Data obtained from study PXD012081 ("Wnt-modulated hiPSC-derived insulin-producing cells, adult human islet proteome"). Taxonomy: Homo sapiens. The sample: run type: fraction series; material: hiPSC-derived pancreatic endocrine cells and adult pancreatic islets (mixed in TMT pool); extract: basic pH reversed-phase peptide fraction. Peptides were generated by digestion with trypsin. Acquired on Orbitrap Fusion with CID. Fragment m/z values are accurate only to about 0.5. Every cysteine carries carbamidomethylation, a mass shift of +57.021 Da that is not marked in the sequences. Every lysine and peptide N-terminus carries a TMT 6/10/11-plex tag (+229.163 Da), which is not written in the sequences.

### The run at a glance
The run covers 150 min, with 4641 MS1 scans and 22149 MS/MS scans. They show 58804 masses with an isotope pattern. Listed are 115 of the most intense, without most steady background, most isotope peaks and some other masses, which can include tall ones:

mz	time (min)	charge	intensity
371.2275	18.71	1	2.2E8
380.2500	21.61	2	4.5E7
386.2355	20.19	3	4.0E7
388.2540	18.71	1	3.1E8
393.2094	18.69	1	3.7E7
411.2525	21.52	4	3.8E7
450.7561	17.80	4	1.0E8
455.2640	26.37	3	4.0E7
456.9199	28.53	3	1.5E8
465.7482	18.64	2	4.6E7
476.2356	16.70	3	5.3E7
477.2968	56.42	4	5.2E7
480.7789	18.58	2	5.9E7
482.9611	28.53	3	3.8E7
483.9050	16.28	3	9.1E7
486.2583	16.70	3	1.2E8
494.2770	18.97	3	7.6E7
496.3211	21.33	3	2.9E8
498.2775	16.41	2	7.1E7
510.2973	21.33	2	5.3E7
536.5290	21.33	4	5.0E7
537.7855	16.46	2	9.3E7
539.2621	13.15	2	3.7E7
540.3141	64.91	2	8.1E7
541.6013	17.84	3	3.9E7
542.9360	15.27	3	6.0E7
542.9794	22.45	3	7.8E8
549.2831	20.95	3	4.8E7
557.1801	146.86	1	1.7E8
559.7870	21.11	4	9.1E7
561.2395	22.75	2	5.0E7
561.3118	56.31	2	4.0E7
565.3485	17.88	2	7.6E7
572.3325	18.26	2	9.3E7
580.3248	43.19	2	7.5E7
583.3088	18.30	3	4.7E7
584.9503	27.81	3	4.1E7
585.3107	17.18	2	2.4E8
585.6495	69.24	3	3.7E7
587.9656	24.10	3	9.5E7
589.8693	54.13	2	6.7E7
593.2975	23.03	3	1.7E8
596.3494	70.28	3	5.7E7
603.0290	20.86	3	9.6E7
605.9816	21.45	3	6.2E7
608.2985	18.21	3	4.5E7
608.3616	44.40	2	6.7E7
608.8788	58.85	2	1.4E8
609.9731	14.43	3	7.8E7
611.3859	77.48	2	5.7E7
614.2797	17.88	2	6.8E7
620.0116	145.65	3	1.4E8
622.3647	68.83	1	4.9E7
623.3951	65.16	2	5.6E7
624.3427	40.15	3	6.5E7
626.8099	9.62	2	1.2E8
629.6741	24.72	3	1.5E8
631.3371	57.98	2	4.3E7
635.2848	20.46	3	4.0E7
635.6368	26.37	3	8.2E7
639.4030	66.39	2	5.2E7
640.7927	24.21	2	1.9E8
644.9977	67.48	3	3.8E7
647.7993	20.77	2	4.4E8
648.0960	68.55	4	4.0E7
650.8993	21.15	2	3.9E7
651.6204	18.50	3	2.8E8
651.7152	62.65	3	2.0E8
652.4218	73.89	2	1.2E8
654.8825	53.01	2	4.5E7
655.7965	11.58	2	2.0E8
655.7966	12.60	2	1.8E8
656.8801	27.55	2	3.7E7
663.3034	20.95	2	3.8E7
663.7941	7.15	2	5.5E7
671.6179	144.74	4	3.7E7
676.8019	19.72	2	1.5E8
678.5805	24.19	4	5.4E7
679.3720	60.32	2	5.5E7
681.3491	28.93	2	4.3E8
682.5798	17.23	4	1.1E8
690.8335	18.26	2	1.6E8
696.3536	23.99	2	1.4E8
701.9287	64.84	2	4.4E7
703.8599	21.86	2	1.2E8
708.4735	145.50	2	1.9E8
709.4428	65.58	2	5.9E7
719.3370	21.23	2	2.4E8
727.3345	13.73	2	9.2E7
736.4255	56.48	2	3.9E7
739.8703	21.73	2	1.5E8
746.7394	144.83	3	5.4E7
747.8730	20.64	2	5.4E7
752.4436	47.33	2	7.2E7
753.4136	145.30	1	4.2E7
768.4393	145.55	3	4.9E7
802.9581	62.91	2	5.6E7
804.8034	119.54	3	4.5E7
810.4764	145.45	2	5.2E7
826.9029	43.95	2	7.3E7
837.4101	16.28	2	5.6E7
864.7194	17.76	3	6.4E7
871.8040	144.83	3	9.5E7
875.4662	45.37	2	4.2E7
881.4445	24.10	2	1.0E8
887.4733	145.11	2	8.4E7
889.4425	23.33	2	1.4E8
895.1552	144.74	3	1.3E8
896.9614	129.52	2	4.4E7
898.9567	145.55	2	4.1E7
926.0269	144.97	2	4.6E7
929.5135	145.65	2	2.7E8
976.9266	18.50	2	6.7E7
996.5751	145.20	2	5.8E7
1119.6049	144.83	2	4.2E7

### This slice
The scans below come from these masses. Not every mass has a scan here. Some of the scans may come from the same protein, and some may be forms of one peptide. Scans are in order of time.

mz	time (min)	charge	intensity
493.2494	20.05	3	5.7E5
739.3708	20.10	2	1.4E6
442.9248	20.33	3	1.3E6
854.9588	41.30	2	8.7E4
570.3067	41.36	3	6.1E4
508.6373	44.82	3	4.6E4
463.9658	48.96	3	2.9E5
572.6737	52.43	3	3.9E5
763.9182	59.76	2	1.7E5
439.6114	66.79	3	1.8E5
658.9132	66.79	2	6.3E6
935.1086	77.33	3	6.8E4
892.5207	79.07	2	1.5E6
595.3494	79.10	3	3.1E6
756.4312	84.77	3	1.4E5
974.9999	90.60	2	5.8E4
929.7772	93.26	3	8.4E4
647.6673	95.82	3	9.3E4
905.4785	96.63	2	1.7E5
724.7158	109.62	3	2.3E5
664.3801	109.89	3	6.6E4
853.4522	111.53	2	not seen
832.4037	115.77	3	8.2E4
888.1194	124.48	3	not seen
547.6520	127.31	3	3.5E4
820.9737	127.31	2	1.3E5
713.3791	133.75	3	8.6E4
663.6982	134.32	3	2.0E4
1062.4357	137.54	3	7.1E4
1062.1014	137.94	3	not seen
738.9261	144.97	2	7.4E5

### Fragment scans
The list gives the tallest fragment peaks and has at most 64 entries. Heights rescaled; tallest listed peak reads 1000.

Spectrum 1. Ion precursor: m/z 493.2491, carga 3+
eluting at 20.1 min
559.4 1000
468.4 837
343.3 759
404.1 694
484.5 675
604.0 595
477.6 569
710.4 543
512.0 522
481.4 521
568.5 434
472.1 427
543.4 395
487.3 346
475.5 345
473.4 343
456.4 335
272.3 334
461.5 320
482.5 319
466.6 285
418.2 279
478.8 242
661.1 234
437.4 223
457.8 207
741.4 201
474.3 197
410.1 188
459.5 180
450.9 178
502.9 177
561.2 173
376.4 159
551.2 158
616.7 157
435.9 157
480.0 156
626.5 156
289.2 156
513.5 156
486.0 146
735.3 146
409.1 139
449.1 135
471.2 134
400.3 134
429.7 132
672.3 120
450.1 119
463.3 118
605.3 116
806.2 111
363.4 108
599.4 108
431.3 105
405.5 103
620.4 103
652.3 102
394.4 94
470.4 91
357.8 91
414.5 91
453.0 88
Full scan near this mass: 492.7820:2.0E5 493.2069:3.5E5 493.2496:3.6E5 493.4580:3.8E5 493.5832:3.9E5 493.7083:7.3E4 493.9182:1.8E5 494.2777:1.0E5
Interpreted peaks:
272.3	y(2)
343.3	y(3)
456.4	y(4)
543.4	y(5)
429.7	y(8)(2+)
620.4	b(4)
735.3	b(5)
404.1	b(6)(2+)
468.4	b(7)(2+)
512.0	b(8)(2+)
568.5	b(9)(2+)
604.0	b(10)(2+)
652.3	b(11)(2+)
559.4	b(9)-H2O(2+)
463.3	a(3)
487.3	precursor-H2O(3+)
Proposed sequence: SSSEDAESLAPR - 99%
Protein: La-related protein 7 (LARP7, Q4G0J3)

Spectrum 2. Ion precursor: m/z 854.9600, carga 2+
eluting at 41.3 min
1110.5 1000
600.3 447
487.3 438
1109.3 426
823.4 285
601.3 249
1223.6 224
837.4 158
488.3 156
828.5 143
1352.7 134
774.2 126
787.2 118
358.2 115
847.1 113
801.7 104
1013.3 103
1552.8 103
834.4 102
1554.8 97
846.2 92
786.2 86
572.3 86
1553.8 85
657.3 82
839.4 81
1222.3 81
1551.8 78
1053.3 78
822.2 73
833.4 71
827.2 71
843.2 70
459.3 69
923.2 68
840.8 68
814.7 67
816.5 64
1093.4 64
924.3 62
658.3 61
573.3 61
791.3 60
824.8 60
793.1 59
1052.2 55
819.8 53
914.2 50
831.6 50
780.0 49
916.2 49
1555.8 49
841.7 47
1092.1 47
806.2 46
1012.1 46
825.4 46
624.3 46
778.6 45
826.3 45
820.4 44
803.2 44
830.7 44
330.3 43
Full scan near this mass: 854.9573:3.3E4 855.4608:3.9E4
Interpreted peaks:
657.3	y(6)
786.2	y(7)
1109.3	y(10)
358.2	b(1)
487.3	b(2)
600.3	b(3)
330.3	a(1)
459.3	a(2)
572.3	a(3)
846.2	precursor-H2O(2+)
488.3	b(2) isotope
Proposed sequence: QELPPEEQGPSIR - 98%
Protein: Protein unc-13 homolog B (UNC13B, O14795)

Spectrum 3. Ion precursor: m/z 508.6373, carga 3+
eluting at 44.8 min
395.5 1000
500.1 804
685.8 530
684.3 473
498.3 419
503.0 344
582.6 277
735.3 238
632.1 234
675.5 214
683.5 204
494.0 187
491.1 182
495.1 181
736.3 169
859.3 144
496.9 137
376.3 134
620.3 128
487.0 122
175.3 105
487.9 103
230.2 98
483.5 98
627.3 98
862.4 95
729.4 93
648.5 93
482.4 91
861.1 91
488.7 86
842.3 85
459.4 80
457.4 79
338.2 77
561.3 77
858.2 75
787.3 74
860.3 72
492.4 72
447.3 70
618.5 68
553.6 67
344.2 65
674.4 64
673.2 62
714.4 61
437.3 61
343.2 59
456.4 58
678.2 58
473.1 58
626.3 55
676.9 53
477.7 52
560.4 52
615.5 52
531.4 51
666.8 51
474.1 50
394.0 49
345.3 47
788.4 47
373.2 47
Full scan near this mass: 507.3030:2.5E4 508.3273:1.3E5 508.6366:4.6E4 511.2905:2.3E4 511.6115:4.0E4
Interpreted peaks:
175.3	y(1)
531.4	y(5)
735.3	y(7)
674.4	b(2)
395.5	b(3)(2+)
582.6	b(7)(2+)
632.1	b(8)(2+)
675.5	b(9)(2+)
343.2	y(3)-H2O
344.2	y(3)-NH3
503.0	precursor-H2O(3+)
Proposed sequence: SKDGFLGVSR - 98%
Protein: Selenoprotein N (SELENON, Q9NZV5)

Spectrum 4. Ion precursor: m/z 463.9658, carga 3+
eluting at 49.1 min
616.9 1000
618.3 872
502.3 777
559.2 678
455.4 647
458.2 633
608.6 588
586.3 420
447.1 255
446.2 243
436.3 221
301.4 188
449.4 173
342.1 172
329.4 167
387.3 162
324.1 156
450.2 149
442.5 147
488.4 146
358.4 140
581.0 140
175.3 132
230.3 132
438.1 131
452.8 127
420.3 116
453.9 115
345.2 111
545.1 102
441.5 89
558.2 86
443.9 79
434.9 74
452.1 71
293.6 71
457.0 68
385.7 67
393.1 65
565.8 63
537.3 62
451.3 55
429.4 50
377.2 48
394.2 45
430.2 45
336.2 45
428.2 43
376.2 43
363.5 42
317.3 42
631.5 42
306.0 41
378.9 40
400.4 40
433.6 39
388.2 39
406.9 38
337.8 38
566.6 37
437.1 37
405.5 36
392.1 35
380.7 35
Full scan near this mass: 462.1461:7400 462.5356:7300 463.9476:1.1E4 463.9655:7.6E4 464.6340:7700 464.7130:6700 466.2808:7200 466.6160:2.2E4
Interpreted peaks:
175.3	y(1)
387.3	y(3)
317.3	b(1)
438.1	b(4)(2+)
502.3	b(5)(2+)
559.2	b(6)(2+)
608.6	b(7)(2+)
458.2	precursor-H2O(3+)
388.2	y(3) isotope
Proposed sequence: SKLSEIVR - 98%
Protein: SWI/SNF-related matrix-associated actin-dependent regulator of chromatin subfamily A member 5 (SMARCA5, O60264) (or a close relative)

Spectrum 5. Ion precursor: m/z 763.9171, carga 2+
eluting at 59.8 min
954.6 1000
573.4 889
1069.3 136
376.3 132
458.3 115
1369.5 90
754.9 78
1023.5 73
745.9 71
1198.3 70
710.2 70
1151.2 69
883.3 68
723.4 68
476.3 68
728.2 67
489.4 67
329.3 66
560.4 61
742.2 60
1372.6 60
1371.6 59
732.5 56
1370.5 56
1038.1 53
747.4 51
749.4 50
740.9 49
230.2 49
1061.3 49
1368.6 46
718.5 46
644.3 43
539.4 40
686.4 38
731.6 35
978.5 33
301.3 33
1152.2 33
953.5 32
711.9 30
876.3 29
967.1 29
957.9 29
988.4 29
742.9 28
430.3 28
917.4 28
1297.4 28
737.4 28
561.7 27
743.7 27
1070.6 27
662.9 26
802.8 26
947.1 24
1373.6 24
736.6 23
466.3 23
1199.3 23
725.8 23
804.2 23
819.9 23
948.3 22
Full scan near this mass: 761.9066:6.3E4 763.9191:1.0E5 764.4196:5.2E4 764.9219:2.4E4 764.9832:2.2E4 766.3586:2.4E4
Interpreted peaks:
376.3	y(1)
489.4	y(2)
560.4	y(3)
723.4	y(4)
954.6	y(6)
1069.3	y(7)
329.3	b(1)
458.3	b(2)
573.4	b(3)
644.3	b(4)
301.3	a(1)
430.3	a(2)
Proposed sequence: VEN[Deamidated]ACYALK - 99%
Protein: Translin-associated protein X (TSNAX, Q99598)

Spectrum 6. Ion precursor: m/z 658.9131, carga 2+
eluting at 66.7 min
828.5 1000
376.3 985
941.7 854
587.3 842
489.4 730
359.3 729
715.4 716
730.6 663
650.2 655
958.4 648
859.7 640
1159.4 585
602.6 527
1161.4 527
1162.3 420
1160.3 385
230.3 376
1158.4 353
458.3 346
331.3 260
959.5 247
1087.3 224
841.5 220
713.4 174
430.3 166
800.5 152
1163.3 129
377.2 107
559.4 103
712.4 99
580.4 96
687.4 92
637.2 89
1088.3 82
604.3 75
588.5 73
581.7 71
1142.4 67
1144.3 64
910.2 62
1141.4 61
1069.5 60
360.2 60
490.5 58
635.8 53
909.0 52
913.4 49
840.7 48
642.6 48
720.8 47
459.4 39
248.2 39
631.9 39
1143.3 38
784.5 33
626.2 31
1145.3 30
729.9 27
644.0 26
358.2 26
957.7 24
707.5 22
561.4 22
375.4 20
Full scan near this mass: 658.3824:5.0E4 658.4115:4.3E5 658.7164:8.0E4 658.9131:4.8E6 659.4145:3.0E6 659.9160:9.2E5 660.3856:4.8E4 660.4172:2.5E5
Interpreted peaks:
376.3	y(1)
489.4	y(2)
602.6	y(3)
730.6	y(4)
859.7	y(5)
359.3	b(1)
458.3	b(2)
587.3	b(3)
715.4	b(4)
828.5	b(5)
941.7	b(6)
358.2	y(1)-H2O
713.4	y(4)-NH3
841.5	y(5)-H2O
331.3	a(1)
430.3	a(2)
559.4	a(3)
687.4	a(4)
800.5	a(5)
650.2	precursor-H2O(2+)
360.2	b(1) isotope
377.2	y(1) isotope
459.4	b(2) isotope
490.5	y(2) isotope
588.5	b(3) isotope
Proposed sequence: EVEQLIK - 99%
Protein: Proteasome subunit alpha type-4 (PSMA4, P25789)

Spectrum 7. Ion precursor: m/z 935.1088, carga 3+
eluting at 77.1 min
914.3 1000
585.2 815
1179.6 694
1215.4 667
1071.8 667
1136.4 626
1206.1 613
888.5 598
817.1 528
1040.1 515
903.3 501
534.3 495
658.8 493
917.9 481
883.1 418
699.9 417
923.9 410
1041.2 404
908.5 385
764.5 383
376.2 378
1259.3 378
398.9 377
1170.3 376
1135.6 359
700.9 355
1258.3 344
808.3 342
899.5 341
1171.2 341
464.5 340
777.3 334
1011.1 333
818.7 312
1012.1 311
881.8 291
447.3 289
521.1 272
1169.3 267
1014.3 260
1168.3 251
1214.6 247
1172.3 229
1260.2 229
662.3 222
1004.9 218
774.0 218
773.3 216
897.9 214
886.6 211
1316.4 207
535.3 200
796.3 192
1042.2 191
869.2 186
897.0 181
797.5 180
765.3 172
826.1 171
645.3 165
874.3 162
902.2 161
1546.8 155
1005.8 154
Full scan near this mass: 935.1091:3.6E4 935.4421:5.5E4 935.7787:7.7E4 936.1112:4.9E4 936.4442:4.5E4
Interpreted peaks:
376.2	y(1)
447.3	y(2)
534.3	y(3)
662.3	y(4)
777.3	y(5)
1258.3	y(9)
818.7	y(12)(2+)
796.3	b(5)
398.9	b(5)(2+)
464.5	b(6)(2+)
521.1	b(7)(2+)
773.3	b(11)(2+)
817.1	b(12)(2+)
897.0	b(13)(2+)
1014.3	b(15)(2+)
1071.8	b(16)(2+)
1135.6	b(17)(2+)
1214.6	b(19)(2+)
645.3	y(4)-NH3
1004.9	y(15)(2+) or b(15)-H2O(2+)
535.3	y(3) isotope
Proposed sequence: SHNLDMIQFTESCSM[Oxidation]DQSAK - 99%
Protein: Cathepsin E (CTSE, P14091)

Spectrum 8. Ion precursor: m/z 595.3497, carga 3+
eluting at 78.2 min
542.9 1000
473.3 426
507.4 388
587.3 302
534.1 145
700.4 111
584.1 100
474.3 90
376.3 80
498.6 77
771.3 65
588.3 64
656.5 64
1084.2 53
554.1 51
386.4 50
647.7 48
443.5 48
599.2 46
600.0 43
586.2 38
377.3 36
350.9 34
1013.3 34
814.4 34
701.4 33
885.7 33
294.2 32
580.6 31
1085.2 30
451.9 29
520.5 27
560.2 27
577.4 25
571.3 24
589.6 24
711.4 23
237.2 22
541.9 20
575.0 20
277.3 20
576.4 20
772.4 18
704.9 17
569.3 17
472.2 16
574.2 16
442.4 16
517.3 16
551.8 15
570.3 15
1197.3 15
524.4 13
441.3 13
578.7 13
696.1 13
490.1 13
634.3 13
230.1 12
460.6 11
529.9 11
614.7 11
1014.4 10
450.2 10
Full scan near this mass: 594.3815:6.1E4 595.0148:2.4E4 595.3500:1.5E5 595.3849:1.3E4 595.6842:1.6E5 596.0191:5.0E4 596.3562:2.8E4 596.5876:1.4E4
Interpreted peaks:
376.3	y(1)
473.3	y(2)
237.2	y(2)(2+)
587.3	y(3)
294.2	y(3)(2+)
571.3	b(3)
507.4	y(7)(2+) or b(7)(2+)
542.9	y(8)(2+) or b(8)(2+)
700.4	y(4) or b(4)
474.3	y(2) isotope
588.3	y(3) isotope
Proposed sequence: VLEEANQAINPK - 99%
Protein: Probable ATP-dependent RNA helicase DDX17 (DDX17, Q92841)

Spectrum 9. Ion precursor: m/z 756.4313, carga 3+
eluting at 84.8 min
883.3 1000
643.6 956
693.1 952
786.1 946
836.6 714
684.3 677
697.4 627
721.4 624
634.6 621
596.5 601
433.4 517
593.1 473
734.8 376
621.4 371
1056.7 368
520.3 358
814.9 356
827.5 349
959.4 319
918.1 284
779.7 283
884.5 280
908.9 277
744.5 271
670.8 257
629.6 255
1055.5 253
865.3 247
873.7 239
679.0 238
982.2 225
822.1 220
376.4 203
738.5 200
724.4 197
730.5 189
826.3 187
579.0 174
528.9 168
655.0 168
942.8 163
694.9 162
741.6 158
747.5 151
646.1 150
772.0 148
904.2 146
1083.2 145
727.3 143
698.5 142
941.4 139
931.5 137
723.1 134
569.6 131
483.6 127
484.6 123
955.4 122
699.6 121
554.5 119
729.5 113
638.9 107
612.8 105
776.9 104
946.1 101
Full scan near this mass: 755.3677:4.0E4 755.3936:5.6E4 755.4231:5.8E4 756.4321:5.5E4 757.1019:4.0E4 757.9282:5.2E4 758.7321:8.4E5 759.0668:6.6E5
Interpreted peaks:
376.4	y(1)
433.4	y(2)
697.4	y(4)
883.3	y(6)
655.0	y(10)(2+)
1056.7	b(7)
528.9	b(7)(2+)
593.1	b(8)(2+)
643.6	b(9)(2+)
693.1	b(10)(2+)
721.4	b(11)(2+)
786.1	b(12)(2+)
918.1	b(14)(2+)
596.5	y(3) or b(3)
836.6	y(13)(2+) or b(13)(2+)
698.5	y(4) isotope
Proposed sequence: LRPLSYPQTVGETYGK - 99%
Protein: Isoform B of Ras-related C3 botulinum toxin substrate 1 (RAC1, P63000-2)

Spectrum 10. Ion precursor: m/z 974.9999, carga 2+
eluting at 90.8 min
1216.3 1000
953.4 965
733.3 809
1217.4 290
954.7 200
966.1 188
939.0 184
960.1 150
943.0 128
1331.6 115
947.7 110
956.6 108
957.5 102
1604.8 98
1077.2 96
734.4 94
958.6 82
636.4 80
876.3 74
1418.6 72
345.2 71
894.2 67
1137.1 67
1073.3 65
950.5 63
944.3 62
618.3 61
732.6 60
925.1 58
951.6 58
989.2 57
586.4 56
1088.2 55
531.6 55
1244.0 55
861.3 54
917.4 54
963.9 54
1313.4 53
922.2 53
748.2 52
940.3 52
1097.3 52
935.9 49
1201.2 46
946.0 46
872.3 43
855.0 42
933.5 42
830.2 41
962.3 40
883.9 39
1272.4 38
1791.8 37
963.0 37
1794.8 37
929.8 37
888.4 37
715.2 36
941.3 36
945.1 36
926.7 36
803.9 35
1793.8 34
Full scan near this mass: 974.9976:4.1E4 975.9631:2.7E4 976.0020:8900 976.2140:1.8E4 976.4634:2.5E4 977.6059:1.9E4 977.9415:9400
Interpreted peaks:
748.2	y(7)
876.3	y(8)
1216.3	y(12)
1331.6	y(13)
1604.8	y(15)
345.2	b(1)
618.3	b(3)
733.3	b(4)
861.3	b(6)
960.1	b(7)
1073.3	b(8)
1272.4	b(10)
715.2	b(4)-H2O
966.1	precursor-H2O(2+)
734.4	b(4) isotope
1217.4	y(12) isotope
Proposed sequence: DWSN[Deamidated]GAVLQASSQLSR - 98%
Protein: Transcriptional repressor p66-alpha (GATAD2A, Q86YP4)

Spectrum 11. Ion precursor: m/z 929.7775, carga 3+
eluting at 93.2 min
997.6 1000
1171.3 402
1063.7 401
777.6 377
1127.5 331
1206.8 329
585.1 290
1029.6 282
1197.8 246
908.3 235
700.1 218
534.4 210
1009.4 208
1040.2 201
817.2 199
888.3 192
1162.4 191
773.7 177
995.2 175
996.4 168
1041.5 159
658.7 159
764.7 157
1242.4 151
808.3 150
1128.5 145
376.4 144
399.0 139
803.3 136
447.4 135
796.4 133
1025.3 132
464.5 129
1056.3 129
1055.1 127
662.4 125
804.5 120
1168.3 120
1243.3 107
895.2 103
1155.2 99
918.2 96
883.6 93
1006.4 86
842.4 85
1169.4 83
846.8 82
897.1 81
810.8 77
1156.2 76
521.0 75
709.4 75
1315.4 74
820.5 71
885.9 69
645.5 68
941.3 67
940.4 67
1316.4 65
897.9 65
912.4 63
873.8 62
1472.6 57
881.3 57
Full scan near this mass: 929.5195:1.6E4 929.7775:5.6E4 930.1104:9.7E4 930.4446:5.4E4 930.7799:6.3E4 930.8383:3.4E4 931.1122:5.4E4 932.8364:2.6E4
Compared with scan 7, the neutral mass is about 15.99 Da lighter. The peaks in common include that scan's b(5), b(11)(2+), b(12)(2+), b(13)(2+), y(4) and y(5). Moved by the same mass, divided by the ion's charge: that scan's b(15)(2+) to 1006.4, b(16)(2+) to 1063.7, b(17)(2+) to 1127.5, b(19)(2+) to 1206.8, y(9) to 1242.4.
Interpreted peaks:
662.4	y(4)
777.6	y(5)
908.3	y(6)
995.2	y(7)
1155.2	y(8)
1242.4	y(9)
1472.6	y(11)
810.8	y(12)(2+)
796.4	b(5)
1040.2	b(7)
1168.3	b(8)
1315.4	b(9)
773.7	b(11)(2+)
817.2	b(12)(2+)
897.1	b(13)(2+)
940.4	b(14)(2+)
1006.4	b(15)(2+)
1063.7	b(16)(2+)
1127.5	b(17)(2+)
1171.3	b(18)(2+)
1206.8	b(19)(2+)
1156.2	y(8) isotope
1169.4	b(8) isotope
1243.3	y(9) isotope
1316.4	b(9) isotope
Proposed sequence: SHNLDMIQFTESCSMDQSAK - 99%
Protein: Cathepsin E (CTSE, P14091)

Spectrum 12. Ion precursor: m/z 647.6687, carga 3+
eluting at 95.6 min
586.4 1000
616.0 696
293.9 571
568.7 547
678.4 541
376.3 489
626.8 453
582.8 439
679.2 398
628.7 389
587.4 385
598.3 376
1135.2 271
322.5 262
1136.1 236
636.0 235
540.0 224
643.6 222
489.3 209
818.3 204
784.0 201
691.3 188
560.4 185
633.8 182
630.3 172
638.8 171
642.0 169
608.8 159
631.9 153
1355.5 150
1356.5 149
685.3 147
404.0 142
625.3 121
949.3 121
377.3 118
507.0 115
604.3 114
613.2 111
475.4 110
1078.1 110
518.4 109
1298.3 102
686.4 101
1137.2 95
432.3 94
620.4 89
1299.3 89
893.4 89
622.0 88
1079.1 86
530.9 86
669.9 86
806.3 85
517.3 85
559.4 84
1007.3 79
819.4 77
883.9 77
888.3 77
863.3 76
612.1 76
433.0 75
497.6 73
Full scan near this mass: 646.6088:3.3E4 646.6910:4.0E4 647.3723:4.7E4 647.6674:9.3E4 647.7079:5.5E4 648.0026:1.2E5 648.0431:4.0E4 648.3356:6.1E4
Interpreted peaks:
376.3	y(1)
489.3	y(2)
586.4	y(3)
293.9	y(3)(2+)
643.6	y(4)
322.5	y(4)(2+)
806.3	y(5)
404.0	y(5)(2+)
863.3	y(6)
432.3	y(6)(2+)
626.8	y(9)(2+)
691.3	y(10)(2+)
560.4	b(3)
818.3	b(5)
949.3	b(6)
475.4	b(6)(2+)
540.0	b(7)(2+)
568.7	b(8)(2+)
1355.5	b(10)
678.4	b(10)(2+)
625.3	y(4)-H2O
530.9	b(7)-H2O(2+)
559.4	b(8)-H2O(2+)
642.0	precursor-H2O(3+)
377.3	y(1) isotope
587.4	y(3) isotope
819.4	b(5) isotope
1356.5	b(10) isotope
Proposed sequence: LGCEEMEGYGPLK - 99%
Protein: 3-phosphoinositide-dependent protein kinase 1 (PDPK1, O15530) (or a close relative)

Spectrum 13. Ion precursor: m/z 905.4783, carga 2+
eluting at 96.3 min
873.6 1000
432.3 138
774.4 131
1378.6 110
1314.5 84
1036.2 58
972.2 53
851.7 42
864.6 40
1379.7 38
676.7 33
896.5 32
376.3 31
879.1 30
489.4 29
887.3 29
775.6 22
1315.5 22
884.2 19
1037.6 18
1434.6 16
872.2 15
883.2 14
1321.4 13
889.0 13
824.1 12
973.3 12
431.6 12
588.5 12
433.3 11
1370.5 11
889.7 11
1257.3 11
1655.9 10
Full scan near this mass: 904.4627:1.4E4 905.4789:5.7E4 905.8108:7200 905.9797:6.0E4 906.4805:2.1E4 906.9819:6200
Interpreted peaks: none made
Proposed sequence: unknown

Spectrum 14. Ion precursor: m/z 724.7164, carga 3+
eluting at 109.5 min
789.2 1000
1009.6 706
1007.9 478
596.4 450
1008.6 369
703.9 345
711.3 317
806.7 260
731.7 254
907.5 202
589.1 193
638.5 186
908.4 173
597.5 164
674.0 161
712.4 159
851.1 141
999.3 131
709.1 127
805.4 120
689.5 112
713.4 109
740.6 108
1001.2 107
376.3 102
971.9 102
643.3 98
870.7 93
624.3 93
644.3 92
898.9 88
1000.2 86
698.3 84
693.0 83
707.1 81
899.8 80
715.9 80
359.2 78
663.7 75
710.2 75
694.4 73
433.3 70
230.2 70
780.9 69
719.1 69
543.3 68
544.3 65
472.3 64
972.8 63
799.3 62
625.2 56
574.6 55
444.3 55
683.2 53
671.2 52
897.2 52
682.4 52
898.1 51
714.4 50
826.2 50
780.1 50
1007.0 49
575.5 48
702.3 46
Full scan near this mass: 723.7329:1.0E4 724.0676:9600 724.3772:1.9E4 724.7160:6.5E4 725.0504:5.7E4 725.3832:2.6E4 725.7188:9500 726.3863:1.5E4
Interpreted peaks: none made
Proposed sequence: unknown

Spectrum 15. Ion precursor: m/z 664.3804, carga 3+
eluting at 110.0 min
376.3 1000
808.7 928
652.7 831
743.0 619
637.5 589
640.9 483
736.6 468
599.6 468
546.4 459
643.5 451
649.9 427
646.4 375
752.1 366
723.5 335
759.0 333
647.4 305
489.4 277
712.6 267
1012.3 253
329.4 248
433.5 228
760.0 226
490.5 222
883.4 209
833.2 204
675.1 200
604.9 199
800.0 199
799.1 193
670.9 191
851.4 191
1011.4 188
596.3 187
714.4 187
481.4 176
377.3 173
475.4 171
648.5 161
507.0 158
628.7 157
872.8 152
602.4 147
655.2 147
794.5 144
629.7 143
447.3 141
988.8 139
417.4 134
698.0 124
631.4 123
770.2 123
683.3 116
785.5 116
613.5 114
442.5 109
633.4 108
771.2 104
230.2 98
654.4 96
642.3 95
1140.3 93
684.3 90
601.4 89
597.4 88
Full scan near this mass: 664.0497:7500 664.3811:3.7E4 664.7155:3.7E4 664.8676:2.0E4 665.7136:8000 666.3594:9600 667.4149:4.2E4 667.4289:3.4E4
Interpreted peaks:
376.3	y(1)
489.4	y(2)
546.4	y(3)
647.4	y(4)
794.5	y(5)
851.4	y(6)
329.4	b(1)
596.3	b(4)
442.5	b(7)(2+)
507.0	b(8)(2+)
599.6	b(10)(2+)
723.5	b(12)(2+)
752.1	b(13)(2+)
808.7	b(14)(2+)
481.4	y(7)-H2O(2+)
433.5	b(7)-H2O(2+)
714.4	b(12)-H2O(2+)
743.0	b(13)-H2O(2+)
377.3	y(1) isotope
597.4	b(4) isotope
648.5	y(4) isotope
Proposed sequence: VPGISSIEQGM[Oxidation]TGLK - 99%
Protein: YTH domain-containing family protein 3 (YTHDF3, Q7Z739)

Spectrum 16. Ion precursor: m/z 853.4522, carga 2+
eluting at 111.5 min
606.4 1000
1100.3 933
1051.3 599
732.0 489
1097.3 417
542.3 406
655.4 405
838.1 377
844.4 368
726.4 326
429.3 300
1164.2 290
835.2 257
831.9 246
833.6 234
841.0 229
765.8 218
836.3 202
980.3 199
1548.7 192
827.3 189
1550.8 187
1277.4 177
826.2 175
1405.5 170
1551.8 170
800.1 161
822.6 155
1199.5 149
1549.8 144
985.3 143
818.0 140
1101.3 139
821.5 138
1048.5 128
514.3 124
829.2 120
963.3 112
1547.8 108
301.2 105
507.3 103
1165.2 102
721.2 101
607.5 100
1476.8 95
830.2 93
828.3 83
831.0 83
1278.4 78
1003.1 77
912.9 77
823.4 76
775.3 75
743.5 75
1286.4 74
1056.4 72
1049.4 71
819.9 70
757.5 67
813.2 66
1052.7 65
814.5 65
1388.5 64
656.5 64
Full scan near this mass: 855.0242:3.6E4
Interpreted peaks:
507.3	y(5)
606.4	y(6)
721.2	y(7)
980.3	y(9)
1051.3	y(10)
1164.2	y(11)
1277.4	y(12)
1405.5	y(13)
301.2	b(1)
429.3	b(2)
542.3	b(3)
655.4	b(4)
726.4	b(5)
985.3	b(7)
1100.3	b(8)
1199.5	b(9)
1286.4	b(10)
835.2	y(8)-NH3
963.3	y(9)-NH3
1388.5	y(13)-NH3
514.3	a(3)
844.4	precursor-H2O(2+)
607.5	y(6) isotope
656.5	b(4) isotope
1101.3	b(8) isotope
1165.2	y(11) isotope
1278.4	y(12) isotope
Proposed sequence: AQLLAQMDVSMGGR - 99%
Protein: ATP-dependent zinc metalloprotease YME1L1 (YME1L1, Q96TA2)

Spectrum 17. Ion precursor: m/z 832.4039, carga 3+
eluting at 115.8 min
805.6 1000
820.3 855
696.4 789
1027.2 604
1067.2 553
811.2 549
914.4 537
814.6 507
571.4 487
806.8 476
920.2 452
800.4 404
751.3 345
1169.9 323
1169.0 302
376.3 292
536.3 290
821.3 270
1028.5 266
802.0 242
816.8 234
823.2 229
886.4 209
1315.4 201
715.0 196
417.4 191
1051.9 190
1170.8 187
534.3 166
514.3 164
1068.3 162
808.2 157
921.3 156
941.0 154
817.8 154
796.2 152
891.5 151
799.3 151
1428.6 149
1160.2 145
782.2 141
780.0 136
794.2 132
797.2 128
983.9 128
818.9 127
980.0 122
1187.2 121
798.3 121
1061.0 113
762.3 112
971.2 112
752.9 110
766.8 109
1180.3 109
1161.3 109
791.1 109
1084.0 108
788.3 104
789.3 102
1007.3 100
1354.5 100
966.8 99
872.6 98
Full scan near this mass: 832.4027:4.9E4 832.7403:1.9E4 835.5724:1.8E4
Interpreted peaks:
376.3	y(1)
536.3	y(2)
696.4	y(3)
417.4	y(4)(2+)
920.2	y(5)
1067.2	y(6)
534.3	y(6)(2+)
751.3	b(4)
914.4	b(5)
1027.2	b(6)
1315.4	b(8)
1428.6	b(9)
715.0	b(9)(2+)
788.3	b(10)(2+)
891.5	b(12)-H2O(2+)
921.3	y(5) isotope
1068.3	y(6) isotope
Proposed sequence: YTQEYICQIFSHCCK - 99%
Protein: Armadillo repeat-containing protein 8 (ARMC8, Q8IUR7)

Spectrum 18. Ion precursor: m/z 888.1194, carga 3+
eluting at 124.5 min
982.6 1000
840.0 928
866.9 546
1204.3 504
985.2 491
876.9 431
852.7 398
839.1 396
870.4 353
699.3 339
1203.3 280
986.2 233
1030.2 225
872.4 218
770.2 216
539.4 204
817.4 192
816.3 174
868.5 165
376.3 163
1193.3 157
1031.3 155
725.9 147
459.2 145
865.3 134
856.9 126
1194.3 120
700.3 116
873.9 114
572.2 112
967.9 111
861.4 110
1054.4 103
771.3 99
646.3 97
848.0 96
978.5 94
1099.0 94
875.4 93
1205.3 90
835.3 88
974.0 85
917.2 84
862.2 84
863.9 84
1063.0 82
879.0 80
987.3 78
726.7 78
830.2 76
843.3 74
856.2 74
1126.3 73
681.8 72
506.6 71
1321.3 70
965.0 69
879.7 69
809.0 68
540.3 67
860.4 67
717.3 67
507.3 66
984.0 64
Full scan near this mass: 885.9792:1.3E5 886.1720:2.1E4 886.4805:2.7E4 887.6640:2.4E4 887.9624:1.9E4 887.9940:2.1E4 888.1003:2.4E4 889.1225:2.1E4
Interpreted peaks:
376.3	y(1)
539.4	y(2)
699.3	y(3)
770.2	y(4)
985.2	y(6)
817.4	y(11)(2+)
873.9	y(12)(2+)
646.3	b(4)
816.3	b(6)
917.2	b(7)
1193.3	b(9)
1321.3	b(10)
725.9	b(11)(2+)
839.1	b(13)(2+)
982.6	b(16)(2+)
830.2	b(13)-H2O(2+)
540.3	y(2) isotope
700.3	y(3) isotope
771.3	y(4) isotope
986.2	y(6) isotope
1194.3	b(9) isotope
Proposed sequence: SVDDGITLYQENITNACYK - 99%
Protein: Sacsin (SACS, Q9NZJ4)

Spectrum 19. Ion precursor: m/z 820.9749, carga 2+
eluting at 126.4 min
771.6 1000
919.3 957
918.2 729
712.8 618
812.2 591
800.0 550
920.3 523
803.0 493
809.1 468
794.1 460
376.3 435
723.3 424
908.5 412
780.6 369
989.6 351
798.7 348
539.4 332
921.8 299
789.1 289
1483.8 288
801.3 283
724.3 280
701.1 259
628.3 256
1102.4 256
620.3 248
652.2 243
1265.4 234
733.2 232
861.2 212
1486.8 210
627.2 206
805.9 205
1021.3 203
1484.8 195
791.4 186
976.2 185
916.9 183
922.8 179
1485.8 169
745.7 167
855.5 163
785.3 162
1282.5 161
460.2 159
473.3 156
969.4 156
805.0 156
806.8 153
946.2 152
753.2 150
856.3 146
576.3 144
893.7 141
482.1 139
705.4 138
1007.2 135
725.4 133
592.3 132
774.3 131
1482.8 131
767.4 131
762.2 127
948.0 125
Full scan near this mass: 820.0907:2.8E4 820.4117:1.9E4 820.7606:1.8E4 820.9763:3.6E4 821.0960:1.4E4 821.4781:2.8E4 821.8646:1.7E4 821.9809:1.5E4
Interpreted peaks:
376.3	y(1)
539.4	y(2)
780.6	y(4)
908.5	y(5)
473.3	b(2)
620.3	b(3)
989.6	b(6)
592.3	a(3)
705.4	a(4)
812.2	precursor-H2O(2+)
Proposed sequence: ENFLQQLYK - 99%
Protein: AT-rich interactive domain-containing protein 4B (ARID4B, Q4LE39)

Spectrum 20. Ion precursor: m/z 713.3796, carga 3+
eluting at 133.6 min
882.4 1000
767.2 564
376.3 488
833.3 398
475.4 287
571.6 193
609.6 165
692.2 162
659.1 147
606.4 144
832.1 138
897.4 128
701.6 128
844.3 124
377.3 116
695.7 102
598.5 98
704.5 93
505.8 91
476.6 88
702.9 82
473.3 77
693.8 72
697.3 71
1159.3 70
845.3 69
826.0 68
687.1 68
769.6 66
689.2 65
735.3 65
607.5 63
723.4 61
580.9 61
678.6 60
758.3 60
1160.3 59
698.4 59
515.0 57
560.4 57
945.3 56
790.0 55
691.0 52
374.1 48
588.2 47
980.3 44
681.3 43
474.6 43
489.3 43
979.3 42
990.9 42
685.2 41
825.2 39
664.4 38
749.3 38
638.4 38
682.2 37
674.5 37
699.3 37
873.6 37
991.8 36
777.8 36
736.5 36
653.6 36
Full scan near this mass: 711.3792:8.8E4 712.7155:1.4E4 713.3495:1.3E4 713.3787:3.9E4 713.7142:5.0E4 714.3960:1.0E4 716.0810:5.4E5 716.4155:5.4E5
Interpreted peaks:
376.3	y(1)
475.4	y(2)
606.4	y(3)
704.5	y(10)(2+)
767.2	b(11)(2+)
882.4	b(13)(2+)
377.3	y(1) isotope
476.6	y(2) isotope
607.5	y(3) isotope
Proposed sequence: NICNITTLDEEMVK - 99%
Protein: Sacsin (SACS, Q9NZJ4)

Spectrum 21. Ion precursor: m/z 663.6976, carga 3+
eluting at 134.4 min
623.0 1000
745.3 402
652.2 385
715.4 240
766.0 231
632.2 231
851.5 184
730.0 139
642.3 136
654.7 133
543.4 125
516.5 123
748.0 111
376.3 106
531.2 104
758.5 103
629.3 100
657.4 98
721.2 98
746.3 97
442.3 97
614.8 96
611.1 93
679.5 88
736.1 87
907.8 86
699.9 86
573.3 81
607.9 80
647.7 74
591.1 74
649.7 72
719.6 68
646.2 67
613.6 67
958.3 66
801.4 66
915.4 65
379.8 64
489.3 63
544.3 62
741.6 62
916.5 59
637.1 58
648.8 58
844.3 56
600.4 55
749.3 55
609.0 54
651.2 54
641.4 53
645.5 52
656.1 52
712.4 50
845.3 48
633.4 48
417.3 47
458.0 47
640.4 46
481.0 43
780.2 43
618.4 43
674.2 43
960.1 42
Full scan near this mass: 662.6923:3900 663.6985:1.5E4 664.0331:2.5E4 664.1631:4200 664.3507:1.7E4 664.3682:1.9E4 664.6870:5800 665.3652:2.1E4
Interpreted peaks:
417.3	y(3)
531.2	y(4)
632.2	y(5)
745.3	y(6)
844.3	y(7)
657.4	b(5)
758.5	b(6)
516.5	b(9)(2+)
623.0	b(11)(2+)
679.5	b(12)(2+)
730.0	b(13)(2+)
851.5	b(15)(2+)
907.8	b(16)(2+)
633.4	y(5) isotope
746.3	y(6) isotope
Proposed sequence: SVAGITSDANVLTNELR - 99%
Protein: Proteasome subunit alpha type-4 (PSMA4, P25789)

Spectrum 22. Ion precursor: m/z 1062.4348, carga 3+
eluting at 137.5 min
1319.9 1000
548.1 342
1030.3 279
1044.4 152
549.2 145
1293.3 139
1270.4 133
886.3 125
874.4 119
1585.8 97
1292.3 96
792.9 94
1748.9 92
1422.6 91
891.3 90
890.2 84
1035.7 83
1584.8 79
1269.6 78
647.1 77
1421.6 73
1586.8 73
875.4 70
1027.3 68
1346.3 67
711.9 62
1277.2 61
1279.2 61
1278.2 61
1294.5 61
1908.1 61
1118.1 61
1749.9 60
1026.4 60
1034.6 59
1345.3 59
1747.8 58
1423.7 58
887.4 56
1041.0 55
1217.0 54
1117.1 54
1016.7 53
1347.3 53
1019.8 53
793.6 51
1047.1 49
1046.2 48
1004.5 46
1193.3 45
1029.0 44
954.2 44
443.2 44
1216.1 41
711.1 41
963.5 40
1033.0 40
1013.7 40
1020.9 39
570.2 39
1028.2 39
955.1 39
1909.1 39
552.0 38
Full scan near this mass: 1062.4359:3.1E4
Interpreted peaks:
548.1	y(5)
647.1	y(6)
886.3	b(6)
1046.2	b(7)
1193.3	b(8)
1292.3	b(9)
1421.6	b(10)
1584.8	b(11)
792.9	b(11)(2+)
1747.8	b(12)
874.4	b(12)(2+)
954.2	b(13)(2+)
1034.6	b(14)(2+)
1269.6	b(18)(2+)
570.2	b(3)-H2O
549.2	y(5) isotope
887.4	b(6) isotope
1585.8	b(11) isotope
Proposed sequence: NEDGQICFVEYYCCPDEEVPESES as its M+1 isotope - 90%
Protein: Cell cycle checkpoint protein RAD1 (RAD1, O60671)

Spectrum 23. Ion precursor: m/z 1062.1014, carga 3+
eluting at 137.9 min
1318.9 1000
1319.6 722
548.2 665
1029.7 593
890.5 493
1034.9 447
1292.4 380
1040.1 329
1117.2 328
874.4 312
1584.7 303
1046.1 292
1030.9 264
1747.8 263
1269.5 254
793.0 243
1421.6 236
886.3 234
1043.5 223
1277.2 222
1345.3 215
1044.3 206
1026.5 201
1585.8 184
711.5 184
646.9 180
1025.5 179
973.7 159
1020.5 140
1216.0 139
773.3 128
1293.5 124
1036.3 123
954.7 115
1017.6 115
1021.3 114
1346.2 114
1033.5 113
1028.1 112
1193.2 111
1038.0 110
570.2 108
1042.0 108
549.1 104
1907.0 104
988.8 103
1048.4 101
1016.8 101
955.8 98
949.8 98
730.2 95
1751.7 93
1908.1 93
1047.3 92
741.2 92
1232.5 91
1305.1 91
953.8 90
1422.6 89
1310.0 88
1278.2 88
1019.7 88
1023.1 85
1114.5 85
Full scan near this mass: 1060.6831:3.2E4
Interpreted peaks:
548.2	y(5)
1020.5	y(9)
1117.2	y(10)
1277.2	y(11)
773.3	b(5)
886.3	b(6)
1292.4	b(9)
1421.6	b(10)
1584.7	b(11)
1747.8	b(12)
874.4	b(12)(2+)
954.7	b(13)(2+)
1269.5	b(18)(2+)
1318.9	b(19)(2+)
570.2	b(3)-H2O
1025.5	b(14)-H2O(2+)
1310.0	b(19)-H2O(2+)
646.9	b(9)(2+) or y(6)
549.1	y(5) isotope
1278.2	y(11) isotope
1293.5	b(9) isotope
1422.6	b(10) isotope
1585.8	b(11) isotope
Proposed sequence: NEDGQICFVEYYCCPDEEVPESES - 99%
Protein: Cell cycle checkpoint protein RAD1 (RAD1, O60671)

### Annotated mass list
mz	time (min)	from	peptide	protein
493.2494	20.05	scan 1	SSSEDAESLAPR	LARP7
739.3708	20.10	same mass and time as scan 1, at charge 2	SSSEDAESLAPR	LARP7
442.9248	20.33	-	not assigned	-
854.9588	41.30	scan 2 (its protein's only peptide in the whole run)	QELPPEEQGPSIR	UNC13B (rests on one peptide)
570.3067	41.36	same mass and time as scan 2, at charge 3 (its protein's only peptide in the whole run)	QELPPEEQGPSIR	UNC13B (rests on one peptide)
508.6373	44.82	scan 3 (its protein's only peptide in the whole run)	SKDGFLGVSR	SELENON (rests on one peptide)
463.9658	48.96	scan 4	SKLSEIVR	SMARCA5 (or a close relative)
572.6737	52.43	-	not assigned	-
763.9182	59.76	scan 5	VEN[Deamidated]ACYALK	TSNAX
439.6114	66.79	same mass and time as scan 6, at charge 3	EVEQLIK	PSMA4
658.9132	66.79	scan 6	EVEQLIK	PSMA4
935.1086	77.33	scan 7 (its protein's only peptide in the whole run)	SHNLDMIQFTESCSM[Oxidation]DQSAK	CTSE (rests on one peptide)
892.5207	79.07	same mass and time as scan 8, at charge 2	VLEEANQAINPK	DDX17
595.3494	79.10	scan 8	VLEEANQAINPK	DDX17
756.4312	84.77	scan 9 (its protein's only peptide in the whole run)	LRPLSYPQTVGETYGK	RAC1 (rests on one peptide)
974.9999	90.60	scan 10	DWSN[Deamidated]GAVLQASSQLSR	GATAD2A
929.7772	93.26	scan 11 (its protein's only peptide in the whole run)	SHNLDMIQFTESCSMDQSAK	CTSE (rests on one peptide)
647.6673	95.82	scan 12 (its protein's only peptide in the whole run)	LGCEEMEGYGPLK	PDPK1 (or a close relative) (rests on one peptide)
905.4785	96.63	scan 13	not assigned	-
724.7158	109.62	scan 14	not assigned	-
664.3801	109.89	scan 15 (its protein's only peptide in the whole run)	VPGISSIEQGM[Oxidation]TGLK	YTHDF3 (rests on one peptide)
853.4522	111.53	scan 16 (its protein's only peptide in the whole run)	AQLLAQMDVSMGGR	YME1L1 (rests on one peptide)
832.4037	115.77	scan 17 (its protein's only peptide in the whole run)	YTQEYICQIFSHCCK	ARMC8 (rests on one peptide)
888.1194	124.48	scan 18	SVDDGITLYQENITNACYK	SACS
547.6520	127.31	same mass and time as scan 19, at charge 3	ENFLQQLYK	ARID4B
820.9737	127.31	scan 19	ENFLQQLYK	ARID4B
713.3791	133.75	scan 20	NICNITTLDEEMVK	SACS
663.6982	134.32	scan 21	SVAGITSDANVLTNELR	PSMA4
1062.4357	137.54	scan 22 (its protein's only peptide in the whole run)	NEDGQICFVEYYCCPDEEVPESES as its M+1 isotope	RAD1 (rests on one peptide)
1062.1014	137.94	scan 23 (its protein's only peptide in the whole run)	NEDGQICFVEYYCCPDEEVPESES	RAD1 (rests on one peptide)
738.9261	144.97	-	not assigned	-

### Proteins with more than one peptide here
- Scans 6 and 21: 2 peptides of Proteasome subunit alpha type-4 (PSMA4, P25789). These scans cover residues 75-91 and 232-238 of its 261 residues.
- Scans 18 and 20: 2 peptides of Sacsin (SACS, Q9NZJ4). These scans cover residues 2303-2321 and 3754-3767 of its 4579 residues.